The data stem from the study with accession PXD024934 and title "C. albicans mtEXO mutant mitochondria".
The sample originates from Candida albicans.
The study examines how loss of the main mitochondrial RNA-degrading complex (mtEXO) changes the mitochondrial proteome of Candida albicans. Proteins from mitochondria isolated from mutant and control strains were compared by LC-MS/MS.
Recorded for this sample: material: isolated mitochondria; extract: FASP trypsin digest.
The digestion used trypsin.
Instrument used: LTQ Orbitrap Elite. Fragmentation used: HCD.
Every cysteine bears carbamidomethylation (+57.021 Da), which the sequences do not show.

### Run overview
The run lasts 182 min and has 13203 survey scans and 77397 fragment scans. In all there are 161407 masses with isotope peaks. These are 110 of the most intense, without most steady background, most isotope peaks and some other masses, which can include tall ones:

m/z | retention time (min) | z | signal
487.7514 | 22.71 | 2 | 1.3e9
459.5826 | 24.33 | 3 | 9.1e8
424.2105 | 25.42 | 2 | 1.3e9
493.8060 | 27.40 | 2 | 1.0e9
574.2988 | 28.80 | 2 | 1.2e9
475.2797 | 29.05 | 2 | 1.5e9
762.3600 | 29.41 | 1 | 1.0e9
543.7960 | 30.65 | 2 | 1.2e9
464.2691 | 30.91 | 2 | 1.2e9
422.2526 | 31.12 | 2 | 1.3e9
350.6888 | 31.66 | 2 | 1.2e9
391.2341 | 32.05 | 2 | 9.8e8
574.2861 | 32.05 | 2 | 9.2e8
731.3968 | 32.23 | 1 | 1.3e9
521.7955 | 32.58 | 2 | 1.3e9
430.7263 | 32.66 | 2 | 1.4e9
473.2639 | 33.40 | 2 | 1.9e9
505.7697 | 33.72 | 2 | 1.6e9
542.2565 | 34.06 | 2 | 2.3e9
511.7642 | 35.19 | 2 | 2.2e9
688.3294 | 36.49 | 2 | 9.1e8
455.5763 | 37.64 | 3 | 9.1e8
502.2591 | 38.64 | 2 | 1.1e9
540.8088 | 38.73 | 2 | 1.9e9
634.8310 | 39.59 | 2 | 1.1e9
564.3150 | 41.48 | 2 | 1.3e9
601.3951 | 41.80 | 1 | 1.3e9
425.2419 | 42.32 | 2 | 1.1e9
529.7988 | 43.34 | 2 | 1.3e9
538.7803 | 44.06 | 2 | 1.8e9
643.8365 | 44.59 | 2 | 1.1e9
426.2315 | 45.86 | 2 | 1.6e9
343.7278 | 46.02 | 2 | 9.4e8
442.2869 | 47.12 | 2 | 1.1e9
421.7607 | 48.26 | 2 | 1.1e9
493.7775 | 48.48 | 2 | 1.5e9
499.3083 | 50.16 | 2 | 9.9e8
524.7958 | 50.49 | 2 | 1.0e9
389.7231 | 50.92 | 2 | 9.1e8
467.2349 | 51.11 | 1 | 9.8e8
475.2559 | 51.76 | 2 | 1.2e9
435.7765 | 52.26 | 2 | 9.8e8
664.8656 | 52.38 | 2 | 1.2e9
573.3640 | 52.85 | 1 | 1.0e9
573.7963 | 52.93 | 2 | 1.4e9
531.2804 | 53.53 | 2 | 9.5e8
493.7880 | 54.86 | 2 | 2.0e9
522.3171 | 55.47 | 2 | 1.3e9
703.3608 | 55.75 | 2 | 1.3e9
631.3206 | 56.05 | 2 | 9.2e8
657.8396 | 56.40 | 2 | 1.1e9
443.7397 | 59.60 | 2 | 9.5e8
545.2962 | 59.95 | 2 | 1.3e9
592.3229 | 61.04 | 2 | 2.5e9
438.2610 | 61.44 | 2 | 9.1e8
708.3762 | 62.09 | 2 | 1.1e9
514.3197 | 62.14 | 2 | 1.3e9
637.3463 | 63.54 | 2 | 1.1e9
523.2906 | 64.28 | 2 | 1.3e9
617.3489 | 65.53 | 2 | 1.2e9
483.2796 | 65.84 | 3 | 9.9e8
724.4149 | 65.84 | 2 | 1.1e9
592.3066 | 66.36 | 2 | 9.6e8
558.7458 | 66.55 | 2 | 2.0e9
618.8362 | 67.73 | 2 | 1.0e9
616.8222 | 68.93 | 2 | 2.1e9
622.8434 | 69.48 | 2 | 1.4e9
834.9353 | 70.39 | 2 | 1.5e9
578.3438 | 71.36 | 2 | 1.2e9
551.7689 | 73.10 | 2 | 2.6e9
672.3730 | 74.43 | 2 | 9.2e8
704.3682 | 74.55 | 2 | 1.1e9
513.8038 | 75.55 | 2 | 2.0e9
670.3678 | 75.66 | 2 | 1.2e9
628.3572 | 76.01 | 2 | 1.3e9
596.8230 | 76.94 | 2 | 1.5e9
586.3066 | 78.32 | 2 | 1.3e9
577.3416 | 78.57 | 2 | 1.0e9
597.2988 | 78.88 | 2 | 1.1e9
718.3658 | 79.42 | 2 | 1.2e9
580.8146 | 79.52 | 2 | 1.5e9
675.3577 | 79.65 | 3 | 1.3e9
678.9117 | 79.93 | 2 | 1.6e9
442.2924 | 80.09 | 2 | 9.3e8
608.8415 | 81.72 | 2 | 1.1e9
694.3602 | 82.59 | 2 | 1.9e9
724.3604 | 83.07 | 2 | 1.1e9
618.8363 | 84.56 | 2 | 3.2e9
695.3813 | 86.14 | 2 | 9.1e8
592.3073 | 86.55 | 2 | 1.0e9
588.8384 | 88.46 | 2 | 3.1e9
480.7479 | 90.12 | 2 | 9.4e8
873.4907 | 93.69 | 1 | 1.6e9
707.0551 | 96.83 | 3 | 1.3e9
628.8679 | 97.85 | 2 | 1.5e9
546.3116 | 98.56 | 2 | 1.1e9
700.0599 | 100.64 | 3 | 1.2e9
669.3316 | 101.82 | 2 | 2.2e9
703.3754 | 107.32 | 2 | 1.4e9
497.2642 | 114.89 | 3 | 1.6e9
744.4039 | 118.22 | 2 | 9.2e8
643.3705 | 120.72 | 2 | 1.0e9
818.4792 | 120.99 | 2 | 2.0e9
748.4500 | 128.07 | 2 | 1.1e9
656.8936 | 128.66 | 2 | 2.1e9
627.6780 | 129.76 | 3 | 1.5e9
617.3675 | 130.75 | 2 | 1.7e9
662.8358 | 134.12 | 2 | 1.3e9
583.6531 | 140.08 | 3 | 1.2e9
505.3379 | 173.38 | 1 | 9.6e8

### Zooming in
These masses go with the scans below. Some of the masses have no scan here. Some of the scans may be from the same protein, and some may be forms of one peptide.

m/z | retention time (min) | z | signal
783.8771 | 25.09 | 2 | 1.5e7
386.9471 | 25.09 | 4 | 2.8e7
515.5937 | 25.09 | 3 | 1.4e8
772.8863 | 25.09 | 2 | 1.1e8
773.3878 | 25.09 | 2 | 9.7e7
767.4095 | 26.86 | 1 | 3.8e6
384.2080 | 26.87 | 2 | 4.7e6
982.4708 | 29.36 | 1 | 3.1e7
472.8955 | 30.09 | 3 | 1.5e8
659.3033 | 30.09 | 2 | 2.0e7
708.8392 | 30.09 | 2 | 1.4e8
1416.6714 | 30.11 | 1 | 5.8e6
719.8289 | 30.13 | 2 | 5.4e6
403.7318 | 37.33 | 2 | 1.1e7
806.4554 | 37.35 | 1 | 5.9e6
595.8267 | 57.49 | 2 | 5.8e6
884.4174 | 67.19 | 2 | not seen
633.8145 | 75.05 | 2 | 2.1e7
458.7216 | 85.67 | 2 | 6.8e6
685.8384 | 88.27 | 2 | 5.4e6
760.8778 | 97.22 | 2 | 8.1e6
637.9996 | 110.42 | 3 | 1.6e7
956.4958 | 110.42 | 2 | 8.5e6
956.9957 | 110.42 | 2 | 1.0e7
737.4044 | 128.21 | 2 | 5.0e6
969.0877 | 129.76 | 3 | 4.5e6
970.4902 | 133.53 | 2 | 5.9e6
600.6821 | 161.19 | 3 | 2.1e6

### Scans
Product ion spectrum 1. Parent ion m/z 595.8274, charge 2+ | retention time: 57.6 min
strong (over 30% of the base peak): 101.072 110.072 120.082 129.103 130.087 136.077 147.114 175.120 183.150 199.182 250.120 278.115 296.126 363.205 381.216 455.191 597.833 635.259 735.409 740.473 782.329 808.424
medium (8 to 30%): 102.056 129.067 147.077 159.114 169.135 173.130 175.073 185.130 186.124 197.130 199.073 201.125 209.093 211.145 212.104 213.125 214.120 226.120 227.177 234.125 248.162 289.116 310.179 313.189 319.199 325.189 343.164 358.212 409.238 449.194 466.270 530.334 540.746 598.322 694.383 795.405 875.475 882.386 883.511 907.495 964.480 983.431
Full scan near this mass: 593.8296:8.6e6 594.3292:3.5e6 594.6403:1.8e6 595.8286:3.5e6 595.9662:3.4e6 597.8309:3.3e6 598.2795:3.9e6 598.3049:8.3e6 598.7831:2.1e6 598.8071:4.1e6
Labelled peaks:
y1 +K	147.11
y2 +T	248.16
y6	735.41
y8 +ND	964.48
b2 +IL	227.18
y1-H2O	129.10
y1-NH3	130.09
a2	199.18
imm(Y)	136.08
ID: ILNDPNLYTK
Chance of being right: 90%
From: Hsp90 cochaperone (STI1, A0A1D8PN90)

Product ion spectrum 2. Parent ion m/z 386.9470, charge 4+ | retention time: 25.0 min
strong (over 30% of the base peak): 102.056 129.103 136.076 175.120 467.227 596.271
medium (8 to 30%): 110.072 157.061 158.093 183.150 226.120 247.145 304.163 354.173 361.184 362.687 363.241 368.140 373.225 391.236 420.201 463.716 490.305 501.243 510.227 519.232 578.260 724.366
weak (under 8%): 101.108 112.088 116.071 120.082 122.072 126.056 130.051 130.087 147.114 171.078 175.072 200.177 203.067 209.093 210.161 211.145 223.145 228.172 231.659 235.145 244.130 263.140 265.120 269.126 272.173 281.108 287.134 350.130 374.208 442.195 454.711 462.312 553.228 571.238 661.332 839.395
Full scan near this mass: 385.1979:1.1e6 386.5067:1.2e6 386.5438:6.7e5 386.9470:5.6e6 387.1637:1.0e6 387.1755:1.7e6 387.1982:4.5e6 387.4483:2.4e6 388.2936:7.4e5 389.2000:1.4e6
Labelled peaks:
y1 +R	175.12
y2 +E	304.16
y3 +Y	467.23
y4 +E	596.27
y5 +K	724.37
y5²⁺	362.69
y6 +D	839.40
y6²⁺	420.20
y7²⁺ +S	463.72
b2 +KV	228.17
b3 +Y	391.24
b4 +V	490.31
y1-NH3	158.09
y2-NH3	287.13
y4-H2O	578.26
y5-NH3²⁺	354.17
y7-H2O²⁺	454.71
y8-H2O²⁺	519.23
b2-H2O	210.16
b2-NH3	211.15
b3-H2O	373.23
b3-NH3	374.21
a1	101.11
a2	200.18
a3	363.24
a4	462.31
int(SD-CO)	175.07
int(SD)	203.07
int(VY-CO)	235.15
int(DK)	244.13
int(VY)	263.14
imm(E)	102.06
imm(R-NH3)	112.09
imm(Y)	136.08
ID: KVYVESDKEYER
Chance of being right: 99%
From: Uncharacterized protein (CAALFM_C107160CA, A0A1D8PE03)

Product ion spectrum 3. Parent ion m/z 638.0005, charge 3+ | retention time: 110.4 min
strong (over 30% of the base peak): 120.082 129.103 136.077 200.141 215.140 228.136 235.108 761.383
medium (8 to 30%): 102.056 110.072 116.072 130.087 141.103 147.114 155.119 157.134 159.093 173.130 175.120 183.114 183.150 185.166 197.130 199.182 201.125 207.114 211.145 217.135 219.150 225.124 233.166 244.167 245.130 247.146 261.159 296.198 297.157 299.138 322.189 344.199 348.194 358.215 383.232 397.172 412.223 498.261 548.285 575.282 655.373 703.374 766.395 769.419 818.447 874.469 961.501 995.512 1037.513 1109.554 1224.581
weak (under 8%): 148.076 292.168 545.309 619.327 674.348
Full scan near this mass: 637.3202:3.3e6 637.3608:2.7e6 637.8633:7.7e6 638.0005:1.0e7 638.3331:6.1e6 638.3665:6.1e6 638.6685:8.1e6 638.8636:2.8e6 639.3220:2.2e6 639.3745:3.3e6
Labelled peaks:
y1 +R	175.12
y2 +F	322.19
y5 +PHV	655.37
y6 +N	769.42
y8 +PE	995.51
y8²⁺	498.26
y9 +N	1109.55
y10 +D	1224.58
b2 +NI	228.14
b3-H2O	297.16
a2	200.14
int(ISF)	348.19
imm(E)	102.06
imm(H)	110.07
imm(F)	120.08
ID: NISFLIDNPENPHVFR
Chance of being right: 99%
From: 60S ribosome subunit biogenesis protein NIP7 (NIP7, A0A1D8PPW6)
Probable second peptide in the scan: LSISISEAEVAR (2+), giving b2 201.13, y5 545.31, y6 674.35, y7 761.38, y8 874.47, y9 961.50

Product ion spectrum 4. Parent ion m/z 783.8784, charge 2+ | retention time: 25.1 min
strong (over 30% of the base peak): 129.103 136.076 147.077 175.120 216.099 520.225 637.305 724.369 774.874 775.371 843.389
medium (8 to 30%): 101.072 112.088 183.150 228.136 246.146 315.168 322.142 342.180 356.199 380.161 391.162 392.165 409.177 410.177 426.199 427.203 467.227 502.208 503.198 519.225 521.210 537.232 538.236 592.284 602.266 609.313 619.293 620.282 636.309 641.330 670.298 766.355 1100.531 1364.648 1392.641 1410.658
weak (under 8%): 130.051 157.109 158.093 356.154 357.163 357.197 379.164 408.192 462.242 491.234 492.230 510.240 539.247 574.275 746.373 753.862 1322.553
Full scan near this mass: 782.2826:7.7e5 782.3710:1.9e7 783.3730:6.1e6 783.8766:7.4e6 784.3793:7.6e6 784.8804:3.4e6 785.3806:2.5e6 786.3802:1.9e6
Labelled peaks:
y1 +R	175.12
y3 +YE	467.23
y5 +KE	724.37
y10²⁺	670.30
b5	641.33
b7 +SD	843.39
b9 +KE	1100.53
b11 +YE	1392.64
y1-H2O	157.11
y1-NH3	158.09
y10-NH3	1322.55
a11	1364.65
precursor-H2O²⁺	774.87
precursor-NH3²⁺	775.37
imm(R-NH3)	112.09
imm(Y)	136.08
ID: KVYVESDKEYER, carrying a sodium ion in place of a proton (+21.982 Da) at an undetermined site
Chance of being right: 40%
Alternatives: something else - 60%
From: Uncharacterized protein (CAALFM_C107160CA, A0A1D8PE03), if the peptide is right

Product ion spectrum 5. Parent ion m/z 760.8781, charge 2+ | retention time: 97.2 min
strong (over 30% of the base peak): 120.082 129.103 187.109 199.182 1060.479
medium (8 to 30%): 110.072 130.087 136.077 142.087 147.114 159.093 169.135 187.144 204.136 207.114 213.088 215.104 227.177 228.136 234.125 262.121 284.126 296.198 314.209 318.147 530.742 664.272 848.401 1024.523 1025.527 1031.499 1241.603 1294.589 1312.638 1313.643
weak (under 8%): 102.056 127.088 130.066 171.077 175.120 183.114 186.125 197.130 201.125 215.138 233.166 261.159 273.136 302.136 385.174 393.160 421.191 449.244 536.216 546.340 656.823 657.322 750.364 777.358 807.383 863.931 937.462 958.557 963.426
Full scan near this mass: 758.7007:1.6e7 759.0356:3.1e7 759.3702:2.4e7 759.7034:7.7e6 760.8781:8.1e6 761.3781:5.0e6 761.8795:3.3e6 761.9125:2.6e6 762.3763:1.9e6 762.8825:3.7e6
Labelled peaks:
y1 +K	147.11
y2 +N	261.16
y3 +C	421.19
y4 +D	536.22
y5 +Q	664.27
y6 +I	777.36
y7 +A	848.40
y8 +D	963.43
y9 +P	1060.48
y9²⁺	530.74
y11 +SF	1294.59
b2 +LL	227.18
b3 +S	314.21
y1-H2O	129.10
y1-NH3	130.09
b3-H2O	296.20
a2	199.18
int(PDA)	284.13
imm(F)	120.08
ID: LLSFPDAIQDCNK
Chance of being right: 99%
From: Hsp90 cochaperone (STI1, A0A1D8PN90)

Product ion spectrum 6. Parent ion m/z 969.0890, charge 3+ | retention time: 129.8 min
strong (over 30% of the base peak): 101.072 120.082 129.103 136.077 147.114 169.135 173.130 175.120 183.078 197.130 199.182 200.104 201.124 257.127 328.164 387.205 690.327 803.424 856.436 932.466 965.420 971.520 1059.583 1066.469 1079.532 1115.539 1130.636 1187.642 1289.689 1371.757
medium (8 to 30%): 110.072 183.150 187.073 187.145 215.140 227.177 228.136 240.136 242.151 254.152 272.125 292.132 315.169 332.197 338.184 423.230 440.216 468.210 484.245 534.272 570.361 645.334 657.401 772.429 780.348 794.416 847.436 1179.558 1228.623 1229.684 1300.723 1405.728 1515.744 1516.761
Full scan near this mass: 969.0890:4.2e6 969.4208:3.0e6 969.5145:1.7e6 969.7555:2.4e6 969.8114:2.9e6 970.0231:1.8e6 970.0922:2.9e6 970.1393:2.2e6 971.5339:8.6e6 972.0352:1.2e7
Labelled peaks:
y1 +R	175.12
y2 +Y	338.18
y6	803.42
y7 +E	932.47
y8 +F	1079.53
y10²⁺ +PI	645.33
b2 +AQ	200.10
b3 +Q	328.16
b2-NH3	183.08
imm(Q)	101.07
imm(H)	110.07
imm(F)	120.08
imm(Y)	136.08
ID: AQQYGEMNDDFDSDPIFEITNHYR
Chance of being right: 90%
From: protein-tyrosine-phosphatase (PTP3, A0A1D8PU75)
Probable second peptide in the scan: LIPVGTELTADYFSVGQK (2+), giving y1 147.11, b2 227.18, y3 332.20, y10 1115.54, y11 1228.62, y14 1515.74

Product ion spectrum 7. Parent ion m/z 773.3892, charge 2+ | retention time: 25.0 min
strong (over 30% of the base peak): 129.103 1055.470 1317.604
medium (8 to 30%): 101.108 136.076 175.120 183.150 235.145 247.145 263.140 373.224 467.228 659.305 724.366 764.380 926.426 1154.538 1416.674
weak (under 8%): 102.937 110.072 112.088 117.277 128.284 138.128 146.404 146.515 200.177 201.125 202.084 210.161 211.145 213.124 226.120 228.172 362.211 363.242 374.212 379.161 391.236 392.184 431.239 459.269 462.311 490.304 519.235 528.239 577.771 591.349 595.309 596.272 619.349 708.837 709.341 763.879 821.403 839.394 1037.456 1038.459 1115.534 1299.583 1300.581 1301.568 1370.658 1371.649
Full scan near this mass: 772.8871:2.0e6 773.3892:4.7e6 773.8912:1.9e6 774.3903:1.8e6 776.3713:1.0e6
Labelled peaks:
y1 +R	175.12
y3 +YE	467.23
y4 +E	596.27
y5 +K	724.37
y6 +D	839.39
y7 +S	926.43
y8 +E	1055.47
y8²⁺	528.24
y9 +V	1154.54
y9²⁺	577.77
y10 +Y	1317.60
y10²⁺	659.31
y11 +V	1416.67
y11²⁺	708.84
b2 +KV	228.17
b3 +Y	391.24
b4 +V	490.30
b5 +E	619.35
b7 +SD	821.40
b11	1370.66
y8-H2O	1037.46
y8-H2O²⁺	519.24
y10-H2O	1299.58
y10-NH3	1300.58
b2-H2O	210.16
b2-NH3	211.15
b3-H2O	373.22
b3-NH3	374.21
a1	101.11
a2	200.18
a3	363.24
a4	462.31
a5	591.35
precursor-H2O²⁺	763.88
precursor-NH3²⁺	764.38
int(VY-CO)	235.15
int(VY)	263.14
int(VYV)	362.21
int(YVE)	392.18
imm(R-NH3)	112.09
imm(Y)	136.08
y11²⁺ 13C	709.34
y8-H2O 13C	1038.46
ID: KVYVESDKEYER isolated at M+1
Chance of being right: 99%
From: Uncharacterized protein (CAALFM_C107160CA, A0A1D8PE03)

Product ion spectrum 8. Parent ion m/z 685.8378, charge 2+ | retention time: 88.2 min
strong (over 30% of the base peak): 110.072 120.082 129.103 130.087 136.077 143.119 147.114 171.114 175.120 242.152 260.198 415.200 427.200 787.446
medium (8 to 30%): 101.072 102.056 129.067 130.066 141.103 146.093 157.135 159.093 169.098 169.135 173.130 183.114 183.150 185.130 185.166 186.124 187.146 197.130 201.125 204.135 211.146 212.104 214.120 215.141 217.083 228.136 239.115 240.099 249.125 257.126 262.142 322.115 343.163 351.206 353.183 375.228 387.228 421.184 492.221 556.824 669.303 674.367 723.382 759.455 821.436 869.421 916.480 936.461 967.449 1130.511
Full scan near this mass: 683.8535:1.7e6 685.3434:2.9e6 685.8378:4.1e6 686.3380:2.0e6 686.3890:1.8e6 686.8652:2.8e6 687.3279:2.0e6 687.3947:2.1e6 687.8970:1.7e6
Labelled peaks:
y1 +K	147.11
y2 +G	204.14
y3 +F	351.21
y6 +GTC	669.30
y8 +SL	869.42
b2 +QQ	257.13
y1-H2O	129.10
y1-NH3	130.09
y2-H2O	186.12
y9-NH3²⁺	492.22
b2-H2O	239.12
b2-NH3	240.10
b3-NH3	353.18
a1	101.07
imm(F)	120.08
ID: QQLMSLGTCFGK isolated at M+1
Chance of being right: 99%
From: 60S ribosome subunit biogenesis protein NIP7 (NIP7, A0A1D8PPW6)

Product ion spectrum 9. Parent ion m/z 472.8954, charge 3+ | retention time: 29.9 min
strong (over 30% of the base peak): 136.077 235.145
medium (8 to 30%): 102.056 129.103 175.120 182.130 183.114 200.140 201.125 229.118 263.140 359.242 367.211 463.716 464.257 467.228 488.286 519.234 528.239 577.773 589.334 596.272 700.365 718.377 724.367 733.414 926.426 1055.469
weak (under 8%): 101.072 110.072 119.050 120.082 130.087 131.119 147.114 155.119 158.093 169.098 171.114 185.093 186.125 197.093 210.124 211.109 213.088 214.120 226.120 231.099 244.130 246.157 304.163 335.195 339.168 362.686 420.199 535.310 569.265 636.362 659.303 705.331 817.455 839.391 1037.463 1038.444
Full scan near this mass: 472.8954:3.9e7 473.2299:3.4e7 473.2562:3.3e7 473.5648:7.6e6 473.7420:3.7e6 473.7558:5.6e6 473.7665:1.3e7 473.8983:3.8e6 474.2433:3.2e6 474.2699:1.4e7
Against scan 2, the neutral mass is about 128.09 Da lighter. The peaks in common include scan 2's y2, y3, y4, y5, y5²⁺, y6, y6²⁺ and y7²⁺. Shifted by that mass: scan 2's b3 to 263.14 (b2 here).
Labelled peaks:
y1 +R	175.12
y2 +E	304.16
y3 +Y	467.23
y4 +E	596.27
y5 +K	724.37
y5²⁺	362.69
y6 +D	839.39
y6²⁺	420.20
y7 +S	926.43
y7²⁺	463.72
y8 +E	1055.47
y8²⁺	528.24
y9²⁺ +V	577.77
y10²⁺ +Y	659.30
b2 +VY	263.14
y1-NH3	158.09
y8-H2O	1037.46
y8-NH3	1038.44
y8-H2O²⁺	519.23
y9-NH3²⁺	569.27
a2	235.15
int(VE-CO)	201.13
int(VE-H2O)	211.11
int(VE)	229.12
int(DK)	244.13
imm(E)	102.06
imm(Y)	136.08
ID: VYVESDKEYER
Chance of being right: 99%
From: Uncharacterized protein (CAALFM_C107160CA, A0A1D8PE03)

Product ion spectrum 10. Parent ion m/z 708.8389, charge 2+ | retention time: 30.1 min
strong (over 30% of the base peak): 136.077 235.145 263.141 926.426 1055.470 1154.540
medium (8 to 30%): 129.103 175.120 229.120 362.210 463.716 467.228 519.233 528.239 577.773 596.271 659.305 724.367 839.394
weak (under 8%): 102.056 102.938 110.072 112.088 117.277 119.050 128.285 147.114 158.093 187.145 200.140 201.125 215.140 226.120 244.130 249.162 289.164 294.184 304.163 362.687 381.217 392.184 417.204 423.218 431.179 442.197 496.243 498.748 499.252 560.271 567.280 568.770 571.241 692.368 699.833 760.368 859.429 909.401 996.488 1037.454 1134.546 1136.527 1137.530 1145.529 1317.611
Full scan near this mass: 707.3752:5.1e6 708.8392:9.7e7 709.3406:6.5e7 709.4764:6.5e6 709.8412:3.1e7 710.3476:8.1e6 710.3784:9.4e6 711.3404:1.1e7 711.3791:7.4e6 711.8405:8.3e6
Same neutral mass as scan 9, at another charge and at about the same time. Shared peaks include that scan's y5²⁺, y6, y7, y7²⁺, y8, y8²⁺, y9²⁺ and y10²⁺.
Labelled peaks:
y1 +R	175.12
y2 +E	304.16
y3 +Y	467.23
y4 +E	596.27
y5 +K	724.37
y5²⁺	362.69
y6 +D	839.39
y7 +S	926.43
y7²⁺	463.72
y8 +E	1055.47
y8²⁺	528.24
y9 +V	1154.54
y9²⁺	577.77
y10 +Y	1317.61
y10²⁺	659.31
b2 +VY	263.14
b3 +V	362.21
y1-NH3	158.09
y7-NH3	909.40
y8-H2O	1037.45
y8-H2O²⁺	519.23
y9-H2O	1136.53
y9-H2O²⁺	568.77
b5-H2O	560.27
a2	235.15
precursor-H2O²⁺	699.83
int(VE-CO)	201.13
int(VE)	229.12
int(DK)	244.13
int(YVE)	392.18
int(VESD)	431.18
imm(E)	102.06
imm(R-NH3)	112.09
imm(Y)	136.08
ID: VYVESDKEYER
Chance of being right: 99%
From: Uncharacterized protein (CAALFM_C107160CA, A0A1D8PE03)

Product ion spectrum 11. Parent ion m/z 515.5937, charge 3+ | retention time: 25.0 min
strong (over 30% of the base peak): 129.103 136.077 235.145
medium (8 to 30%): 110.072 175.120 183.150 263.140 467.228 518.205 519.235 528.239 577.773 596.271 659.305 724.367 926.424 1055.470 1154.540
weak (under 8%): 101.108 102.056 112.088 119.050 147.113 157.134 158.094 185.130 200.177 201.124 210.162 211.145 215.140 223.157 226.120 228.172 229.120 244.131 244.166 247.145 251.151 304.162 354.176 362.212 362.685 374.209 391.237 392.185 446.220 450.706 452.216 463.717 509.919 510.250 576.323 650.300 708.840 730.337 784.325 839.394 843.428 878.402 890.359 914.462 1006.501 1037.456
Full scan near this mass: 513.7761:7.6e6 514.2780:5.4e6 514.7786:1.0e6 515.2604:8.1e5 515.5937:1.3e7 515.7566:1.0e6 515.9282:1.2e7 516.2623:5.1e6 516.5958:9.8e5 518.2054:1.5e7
The same neutral mass as scan 2, in a different charge state and at about the same time. The peaks in common include that scan's y1, y2, y3, y4, y5, y5²⁺, y6 and y7²⁺.
Labelled peaks:
y1 +R	175.12
y2 +E	304.16
y3 +Y	467.23
y4 +E	596.27
y5 +K	724.37
y5²⁺	362.69
y6 +D	839.39
y7 +S	926.42
y7²⁺	463.72
y8 +E	1055.47
y8²⁺	528.24
y9 +V	1154.54
y9²⁺	577.77
y10²⁺ +Y	659.31
y11²⁺ +V	708.84
b2 +KV	228.17
b3 +Y	391.24
y1-NH3	158.09
y5-NH3²⁺	354.18
y8-H2O	1037.46
y8-H2O²⁺	519.24
y10-H2O²⁺	650.30
b2-H2O	210.16
b2-NH3	211.15
b3-NH3	374.21
a1	101.11
a2	200.18
precursor-NH3³⁺	509.92
int(VE-CO)	201.12
int(VE)	229.12
int(VY-CO)	235.15
int(DK)	244.13
int(VY)	263.14
int(VYV)	362.21
int(YVE)	392.19
imm(E)	102.06
imm(R-NH3)	112.09
imm(Y)	136.08
precursor-NH3³⁺ 13C	510.25
ID: KVYVESDKEYER
Chance of being right: 99%
From: Uncharacterized protein (CAALFM_C107160CA, A0A1D8PE03)

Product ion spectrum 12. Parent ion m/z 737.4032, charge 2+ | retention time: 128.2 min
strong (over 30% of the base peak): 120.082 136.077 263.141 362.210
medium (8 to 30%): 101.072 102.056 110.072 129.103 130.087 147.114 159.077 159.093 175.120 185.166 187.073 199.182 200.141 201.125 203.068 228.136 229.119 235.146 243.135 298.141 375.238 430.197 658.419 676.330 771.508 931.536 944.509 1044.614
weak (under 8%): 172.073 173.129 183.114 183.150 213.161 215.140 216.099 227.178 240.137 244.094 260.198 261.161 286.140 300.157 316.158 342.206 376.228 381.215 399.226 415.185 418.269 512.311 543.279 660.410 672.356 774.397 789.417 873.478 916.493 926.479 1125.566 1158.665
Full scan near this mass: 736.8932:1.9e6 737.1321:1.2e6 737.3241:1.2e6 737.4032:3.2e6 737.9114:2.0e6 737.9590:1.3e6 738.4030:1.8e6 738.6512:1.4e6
Labelled peaks:
y1 +K	147.11
y2 +L	260.20
y6	658.42
y7 +L	771.51
y8 +C	931.54
y9 +L	1044.61
y10 +N	1158.67
b2 +DS	203.07
b4 +IN	430.20
b5 +L	543.28
y1-H2O	129.10
y1-NH3	130.09
b3-H2O	298.14
ID: DSINLCLPSTLLK
Chance of being right: 99%
From: protein-tyrosine-phosphatase (PTP3, A0A1D8PU75)
Probable second peptide in the scan: GELDIAVEEAANLK (2+), giving b2 187.07, b3 300.16, b4 415.19, y8 873.48, y9 944.51

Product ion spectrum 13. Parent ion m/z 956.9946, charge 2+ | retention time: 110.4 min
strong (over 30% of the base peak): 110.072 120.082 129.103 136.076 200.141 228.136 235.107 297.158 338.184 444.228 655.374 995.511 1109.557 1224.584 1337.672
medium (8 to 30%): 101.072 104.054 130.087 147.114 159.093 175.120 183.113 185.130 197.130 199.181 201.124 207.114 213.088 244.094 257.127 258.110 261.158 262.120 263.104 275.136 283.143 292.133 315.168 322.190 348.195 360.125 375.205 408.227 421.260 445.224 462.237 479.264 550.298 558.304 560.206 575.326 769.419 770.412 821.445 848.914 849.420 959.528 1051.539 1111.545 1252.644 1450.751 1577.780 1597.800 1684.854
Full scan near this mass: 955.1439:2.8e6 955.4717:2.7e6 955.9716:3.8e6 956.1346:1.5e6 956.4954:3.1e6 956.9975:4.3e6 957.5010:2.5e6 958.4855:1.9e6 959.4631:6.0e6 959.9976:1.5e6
Labelled peaks:
y1 +R	175.12
y2 +F	322.19
y3 +V	421.26
y5 +PH	655.37
y6 +N	769.42
y8 +PE	995.51
y9 +N	1109.56
y10 +D	1224.58
y11 +I	1337.67
y12 +L	1450.75
y14 +SF	1684.85
b2 +NI	228.14
b3 +S	315.17
b4 +F	462.24
b5 +L	575.33
b3-H2O	297.16
b4-H2O	444.23
b5-NH3	558.30
a2	200.14
int(IS-H2O)	183.11
int(IS)	201.12
int(SF-CO)	207.11
int(SF)	235.11
int(EN)	244.09
int(ISF)	348.20
imm(H)	110.07
imm(F)	120.08
ID: NISFLIDNPENPHVFR isolated at M+1
Chance of being right: 99%
From: 60S ribosome subunit biogenesis protein NIP7 (NIP7, A0A1D8PPW6)

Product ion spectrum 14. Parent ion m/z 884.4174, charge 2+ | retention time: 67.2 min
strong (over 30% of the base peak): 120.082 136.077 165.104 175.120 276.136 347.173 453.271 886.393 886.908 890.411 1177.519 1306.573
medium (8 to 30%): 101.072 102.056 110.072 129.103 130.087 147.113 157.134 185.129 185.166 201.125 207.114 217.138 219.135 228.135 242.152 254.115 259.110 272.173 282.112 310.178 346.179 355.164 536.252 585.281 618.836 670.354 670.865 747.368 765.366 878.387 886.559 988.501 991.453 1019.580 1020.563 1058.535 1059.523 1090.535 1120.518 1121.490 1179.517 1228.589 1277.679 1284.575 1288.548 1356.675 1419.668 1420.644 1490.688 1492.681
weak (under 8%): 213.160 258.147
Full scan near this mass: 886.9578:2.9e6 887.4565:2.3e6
Labelled peaks:
y1 +R	175.12
y4 +TME	536.25
y7 +PEQ	890.41
y8 +T	991.45
y10 +GE	1177.52
y11 +E	1306.57
y12 +I	1419.67
y13 +A	1490.69
b2 +FQ	276.14
b3 +A	347.17
y11-H2O	1288.55
b2-NH3	259.11
int(AI-CO)	157.13
int(AI)	185.13
int(PEQ)	355.16
imm(Q)	101.07
imm(E)	102.06
imm(F)	120.08
ID: FQAIEGETPEQTMER isolated at M+2
Chance of being right: 99%
From: Hsp90 cochaperone (STI1, A0A1D8PN90)

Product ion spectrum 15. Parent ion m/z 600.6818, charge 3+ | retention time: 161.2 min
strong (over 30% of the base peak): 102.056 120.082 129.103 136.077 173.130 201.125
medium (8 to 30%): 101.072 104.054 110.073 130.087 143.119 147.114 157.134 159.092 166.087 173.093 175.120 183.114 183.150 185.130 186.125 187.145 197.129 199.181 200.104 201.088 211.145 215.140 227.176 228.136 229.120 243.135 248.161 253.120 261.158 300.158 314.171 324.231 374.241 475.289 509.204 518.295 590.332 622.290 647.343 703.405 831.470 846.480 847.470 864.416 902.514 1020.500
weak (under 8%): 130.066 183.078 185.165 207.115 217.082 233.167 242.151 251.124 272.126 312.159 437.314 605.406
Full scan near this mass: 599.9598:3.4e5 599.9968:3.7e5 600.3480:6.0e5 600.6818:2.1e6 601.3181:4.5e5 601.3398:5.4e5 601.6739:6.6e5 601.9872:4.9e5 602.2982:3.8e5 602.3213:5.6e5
Labelled peaks:
y1 +K	147.11
y2 +T	248.16
y5 +NGV	518.30
y6 +E	647.34
b2 +IP	211.15
b3 +L	324.23
b4 +I	437.31
y1-H2O	129.10
y1-NH3	130.09
b6-H2O	605.41
a2	183.15
imm(E)	102.06
ID: IPLIVSLTDSIENGVTK isolated at M+1
Chance of being right: 90%
From: protein-tyrosine-phosphatase (PTP3, A0A1D8PU75)

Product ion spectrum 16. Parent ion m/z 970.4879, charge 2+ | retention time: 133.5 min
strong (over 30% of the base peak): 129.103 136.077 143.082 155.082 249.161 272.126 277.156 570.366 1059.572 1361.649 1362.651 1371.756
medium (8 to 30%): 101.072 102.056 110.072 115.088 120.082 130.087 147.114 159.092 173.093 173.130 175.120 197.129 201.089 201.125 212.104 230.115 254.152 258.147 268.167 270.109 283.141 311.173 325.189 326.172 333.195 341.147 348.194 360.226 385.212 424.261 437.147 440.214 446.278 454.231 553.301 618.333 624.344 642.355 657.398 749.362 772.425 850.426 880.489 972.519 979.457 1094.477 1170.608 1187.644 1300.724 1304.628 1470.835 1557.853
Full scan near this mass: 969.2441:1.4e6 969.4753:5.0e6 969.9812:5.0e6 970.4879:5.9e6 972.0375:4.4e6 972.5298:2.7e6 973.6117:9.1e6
Labelled peaks:
y1 +K	147.11
y2 +W	333.20
y3 +L	446.28
y5 +GD	618.33
y6 +M	749.36
y7 +T	850.43
y8 +E	979.46
y9 +D	1094.48
y11 +PL	1304.63
y12 +G	1361.65
b2 +YI	277.16
b3 +A	348.19
y1-H2O	129.10
y1-NH3	130.09
a2	249.16
int(GPL)	268.17
int(QGP)	283.14
int(PLD)	326.17
imm(Q)	101.07
imm(E)	102.06
imm(Y)	136.08
imm(W)	159.09
y12 13C	1362.65
ID: YIATQGPLDETMGDLWK isolated at M+2
Chance of being right: 90%
From: protein-tyrosine-phosphatase (PTP3, A0A1D8PU75)

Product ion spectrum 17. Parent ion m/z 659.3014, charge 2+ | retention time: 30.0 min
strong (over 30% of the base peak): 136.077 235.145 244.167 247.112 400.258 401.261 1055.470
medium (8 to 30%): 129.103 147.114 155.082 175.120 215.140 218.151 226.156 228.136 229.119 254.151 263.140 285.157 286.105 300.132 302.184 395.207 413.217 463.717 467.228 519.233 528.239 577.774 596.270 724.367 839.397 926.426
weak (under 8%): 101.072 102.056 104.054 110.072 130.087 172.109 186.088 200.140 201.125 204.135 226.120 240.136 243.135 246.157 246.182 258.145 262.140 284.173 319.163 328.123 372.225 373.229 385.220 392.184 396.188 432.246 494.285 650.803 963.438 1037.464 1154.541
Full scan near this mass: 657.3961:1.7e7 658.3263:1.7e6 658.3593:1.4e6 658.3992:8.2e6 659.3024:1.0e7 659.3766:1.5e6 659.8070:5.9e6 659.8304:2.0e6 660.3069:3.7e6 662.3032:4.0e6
Relative to scan 10, the neutral mass is about 99.08 Da lighter. The two peak together, so the shorter may have broken off the longer in the ion source. Recurring here: that scan's y5, y6, y7, y7²⁺, y8, y8²⁺, y9 and y9²⁺. Shifted by that mass: that scan's b3 to 263.14 (b2 here).
Labelled peaks:
y1 +R	175.12
y3 +YE	467.23
y4 +E	596.27
y5 +K	724.37
y6 +D	839.40
y7 +S	926.43
y7²⁺	463.72
y8 +E	1055.47
y8²⁺	528.24
y9 +V	1154.54
y9²⁺	577.77
b2 +YV	263.14
b3 +E	392.18
y8-H2O	1037.46
y8-H2O²⁺	519.23
a2	235.15
int(VE-CO)	201.13
int(VE)	229.12
int(KE-H2O)	240.14
int(KE)	258.15
imm(E)	102.06
imm(Y)	136.08
ID: YVESDKEYER
Chance of being right: 99%
From: Uncharacterized protein (CAALFM_C107160CA, A0A1D8PE03)

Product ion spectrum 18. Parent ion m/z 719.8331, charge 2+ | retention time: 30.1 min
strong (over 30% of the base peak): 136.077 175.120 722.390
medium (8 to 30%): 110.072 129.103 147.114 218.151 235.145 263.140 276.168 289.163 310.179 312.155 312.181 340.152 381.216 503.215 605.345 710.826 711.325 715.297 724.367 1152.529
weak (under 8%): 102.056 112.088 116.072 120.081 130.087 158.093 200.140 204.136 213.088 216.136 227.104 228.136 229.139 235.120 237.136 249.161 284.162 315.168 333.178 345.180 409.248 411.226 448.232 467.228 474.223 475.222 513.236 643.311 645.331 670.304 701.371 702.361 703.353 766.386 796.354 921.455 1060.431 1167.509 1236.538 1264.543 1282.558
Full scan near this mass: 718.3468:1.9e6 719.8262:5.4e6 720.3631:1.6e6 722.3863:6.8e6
Compared with scan 9, the neutral mass is about 21.99 Da heavier. Shared peaks include that scan's b2, y1, y3 and y5.
Labelled peaks:
y1 +R	175.12
y3 +YE	467.23
y5 +KE	724.37
b2 +VY	263.14
b4 +VE(+21.98)	513.24
b6 +SD	715.30
b10	1264.54
y1-NH3	158.09
y8-NH3	1060.43
a2	235.15
precursor-H2O²⁺	710.83
precursor-NH3²⁺	711.33
imm(E)	102.06
imm(R-NH3)	112.09
imm(Y)	136.08
ID: VYVESDKEYER plus a sodium ion in place of a proton (+21.982 Da), site not determined
Chance of being right: 90%
From: Uncharacterized protein (CAALFM_C107160CA, A0A1D8PE03)

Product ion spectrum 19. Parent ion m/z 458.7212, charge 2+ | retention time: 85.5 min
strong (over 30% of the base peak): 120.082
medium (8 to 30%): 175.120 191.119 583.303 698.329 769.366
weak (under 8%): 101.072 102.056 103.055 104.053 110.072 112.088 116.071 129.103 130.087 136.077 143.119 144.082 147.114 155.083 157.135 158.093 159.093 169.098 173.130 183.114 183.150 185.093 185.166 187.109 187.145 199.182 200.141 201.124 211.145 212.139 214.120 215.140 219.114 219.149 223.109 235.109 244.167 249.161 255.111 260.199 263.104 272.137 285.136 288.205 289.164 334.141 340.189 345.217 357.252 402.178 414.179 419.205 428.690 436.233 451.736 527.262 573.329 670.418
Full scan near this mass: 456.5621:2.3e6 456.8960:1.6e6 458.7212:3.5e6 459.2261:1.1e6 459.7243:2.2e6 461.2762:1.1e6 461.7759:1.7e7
Labelled peaks:
y1 +R	175.12
y2 +N	289.16
y3 +F	436.23
y4 +F	583.30
y5 +D	698.33
y6 +A	769.37
b2 +FA	219.11
b3 +D	334.14
y1-NH3	158.09
y2-NH3	272.14
y3-NH3	419.21
a2	191.12
int(DF-CO)	235.11
int(DF)	263.10
imm(R-NH3)	112.09
imm(F)	120.08
ID: FADFFNR
Chance of being right: 99%
From: protein-tyrosine-phosphatase (PTP3, A0A1D8PU75)

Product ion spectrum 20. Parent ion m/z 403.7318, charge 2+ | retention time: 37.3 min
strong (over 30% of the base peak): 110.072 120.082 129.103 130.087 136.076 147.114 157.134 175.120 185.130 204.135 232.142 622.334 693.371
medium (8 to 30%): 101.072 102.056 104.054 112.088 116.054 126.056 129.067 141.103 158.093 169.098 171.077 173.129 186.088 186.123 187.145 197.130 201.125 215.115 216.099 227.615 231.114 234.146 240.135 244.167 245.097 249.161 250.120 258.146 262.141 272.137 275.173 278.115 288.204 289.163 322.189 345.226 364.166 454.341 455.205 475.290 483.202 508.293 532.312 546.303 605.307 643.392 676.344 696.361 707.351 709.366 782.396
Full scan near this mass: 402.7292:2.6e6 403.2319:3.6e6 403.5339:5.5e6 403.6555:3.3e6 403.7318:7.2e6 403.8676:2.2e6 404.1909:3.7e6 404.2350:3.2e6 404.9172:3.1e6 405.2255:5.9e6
Labelled peaks:
y1 +R	175.12
y2 +G	232.14
y3 +I	345.23
y4 +Y	508.29
y5 +N	622.33
y6 +A	693.37
b2 +LA	185.13
y1-NH3	158.09
y2-NH3	215.12
y5-NH3	605.31
y6-NH3	676.34
a2	157.13
imm(R-NH3)	112.09
imm(Y)	136.08
ID: LANYIGR
Chance of being right: 99%
From: 60S ribosome subunit biogenesis protein NIP7 (NIP7, A0A1D8PPW6)

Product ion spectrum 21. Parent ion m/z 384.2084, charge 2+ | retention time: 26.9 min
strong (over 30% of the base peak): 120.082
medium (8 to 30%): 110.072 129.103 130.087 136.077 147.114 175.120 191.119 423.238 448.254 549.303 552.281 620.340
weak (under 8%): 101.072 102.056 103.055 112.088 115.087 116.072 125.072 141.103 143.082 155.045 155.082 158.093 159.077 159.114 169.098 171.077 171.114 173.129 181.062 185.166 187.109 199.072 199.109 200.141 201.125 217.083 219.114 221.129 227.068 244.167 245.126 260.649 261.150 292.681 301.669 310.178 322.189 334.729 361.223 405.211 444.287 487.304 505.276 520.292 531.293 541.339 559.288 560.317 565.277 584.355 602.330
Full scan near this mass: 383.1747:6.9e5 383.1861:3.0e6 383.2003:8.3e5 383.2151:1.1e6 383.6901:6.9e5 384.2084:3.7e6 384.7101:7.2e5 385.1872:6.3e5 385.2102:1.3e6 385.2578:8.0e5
Labelled peaks:
y1 +R	175.12
y3 +VS	361.22
y4 +S	448.25
y5 +T	549.30
y6 +A	620.34
b2 +FA	219.11
y1-NH3	158.09
y2-NH3	245.13
y5-H2O	531.29
y6-H2O	602.33
y6-H2O²⁺	301.67
a2	191.12
int(SV-CO)	159.11
int(SV-H2O)	169.10
int(SV)	187.11
imm(R-NH3)	112.09
imm(F)	120.08
ID: FATSVSR
Chance of being right: 90%
From: 60S ribosome subunit biogenesis protein NIP7 (NIP7, A0A1D8PPW6)

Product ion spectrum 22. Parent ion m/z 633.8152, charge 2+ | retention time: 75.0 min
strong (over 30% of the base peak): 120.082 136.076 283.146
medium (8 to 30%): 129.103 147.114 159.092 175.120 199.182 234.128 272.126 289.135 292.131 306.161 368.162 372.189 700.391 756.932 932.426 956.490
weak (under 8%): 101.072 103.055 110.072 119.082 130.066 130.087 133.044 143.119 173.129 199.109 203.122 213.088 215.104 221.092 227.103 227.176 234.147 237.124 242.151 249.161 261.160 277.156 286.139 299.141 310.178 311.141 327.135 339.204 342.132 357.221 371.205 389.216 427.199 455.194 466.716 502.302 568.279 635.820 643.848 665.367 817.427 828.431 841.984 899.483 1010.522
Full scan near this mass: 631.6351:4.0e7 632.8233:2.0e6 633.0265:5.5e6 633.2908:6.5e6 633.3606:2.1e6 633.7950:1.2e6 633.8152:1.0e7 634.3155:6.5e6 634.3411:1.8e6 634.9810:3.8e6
Labelled peaks:
y1 +K	147.11
y2 +N	261.16
y3 +Q	389.22
y4 +L	502.30
y5 +Y	665.37
y6 +Y	828.43
y8 +GA	956.49
b2 +FY	311.14
b3 +G	368.16
y1-H2O	129.10
y1-NH3	130.09
y3-H2O	371.21
y3-NH3	372.19
a2	283.15
int(YG)	221.09
int(LQ)	242.15
int(YL-CO)	249.16
int(YL)	277.16
int(YGA)	292.13
int(YY-CO)	299.14
int(YY)	327.14
int(YGAY)	455.19
int(YYLQ)	568.28
imm(Q)	101.07
imm(F)	120.08
imm(Y)	136.08
ID: FYGAYYLQNK
Chance of being right: 99%
From: Ergosterol biosynthetic protein 28 (ERG28, Q5AD51)

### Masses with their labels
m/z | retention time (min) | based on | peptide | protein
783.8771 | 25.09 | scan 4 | KVYVESDKEYER and a sodium ion in place of a proton (+21.982 Da), position not fixed by the fragments (only a guess) | Uncharacterized protein (A0A1D8PE03), if the peptide is right
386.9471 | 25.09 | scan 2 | KVYVESDKEYER | Uncharacterized protein (A0A1D8PE03)
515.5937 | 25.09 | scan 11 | KVYVESDKEYER | Uncharacterized protein (A0A1D8PE03)
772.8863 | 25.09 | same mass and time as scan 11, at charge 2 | KVYVESDKEYER | Uncharacterized protein (A0A1D8PE03)
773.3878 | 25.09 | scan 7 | KVYVESDKEYER isolated at M+1 | Uncharacterized protein (A0A1D8PE03)
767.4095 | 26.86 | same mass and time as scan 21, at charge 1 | FATSVSR | NIP7
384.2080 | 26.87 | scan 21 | FATSVSR | NIP7
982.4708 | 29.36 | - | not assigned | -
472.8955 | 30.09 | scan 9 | VYVESDKEYER | Uncharacterized protein (A0A1D8PE03)
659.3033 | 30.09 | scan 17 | YVESDKEYER | Uncharacterized protein (A0A1D8PE03)
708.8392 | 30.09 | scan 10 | VYVESDKEYER | Uncharacterized protein (A0A1D8PE03)
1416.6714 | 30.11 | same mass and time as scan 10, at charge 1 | VYVESDKEYER | Uncharacterized protein (A0A1D8PE03)
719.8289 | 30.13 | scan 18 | VYVESDKEYER plus a sodium ion in place of a proton (+21.982 Da), site not determined | Uncharacterized protein (A0A1D8PE03)
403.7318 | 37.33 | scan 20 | LANYIGR | NIP7
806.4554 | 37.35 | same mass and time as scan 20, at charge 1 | LANYIGR | NIP7
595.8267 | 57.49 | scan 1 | ILNDPNLYTK | STI1
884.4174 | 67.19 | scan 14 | FQAIEGETPEQTMER isolated at M+2 | STI1
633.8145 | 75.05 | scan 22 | FYGAYYLQNK | ERG28
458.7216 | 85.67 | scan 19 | FADFFNR | PTP3
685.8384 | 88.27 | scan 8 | QQLMSLGTCFGK isolated at M+1 | NIP7
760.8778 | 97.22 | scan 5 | LLSFPDAIQDCNK | STI1
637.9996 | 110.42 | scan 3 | NISFLIDNPENPHVFR | NIP7
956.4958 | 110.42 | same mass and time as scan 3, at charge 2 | NISFLIDNPENPHVFR | NIP7
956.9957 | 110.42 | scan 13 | NISFLIDNPENPHVFR isolated at M+1 | NIP7
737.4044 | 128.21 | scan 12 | DSINLCLPSTLLK | PTP3
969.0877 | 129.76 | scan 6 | AQQYGEMNDDFDSDPIFEITNHYR | PTP3
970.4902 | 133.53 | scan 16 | YIATQGPLDETMGDLWK isolated at M+2 | PTP3
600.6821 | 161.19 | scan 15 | IPLIVSLTDSIENGVTK isolated at M+1 | PTP3

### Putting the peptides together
- Scans 1, 5 and 14: 3 peptides of Hsp90 cochaperone (STI1, A0A1D8PN90). These scans cover residues 135-144, 446-458 and 520-534 of its 589 residues.
- Scans 2, 7, 9, 10, 11, 17 and 18: 3 peptides of Uncharacterized protein (CAALFM_C107160CA, A0A1D8PE03). These scans cover residues 41-52 of its 68 residues. Scan 4 may belong here too.
- Scans 3, 8, 13, 20 and 21: 4 peptides of 60S ribosome subunit biogenesis protein NIP7 (NIP7, A0A1D8PPW6). These scans cover residues 16-38 and 54-72 of its 181 residues.
- Scans 6, 12, 15, 16 and 19: 5 peptides of protein-tyrosine-phosphatase (PTP3, A0A1D8PU75). These scans cover residues 298-310, 331-337, 680-696, 703-719 and 867-890 of its 922 residues.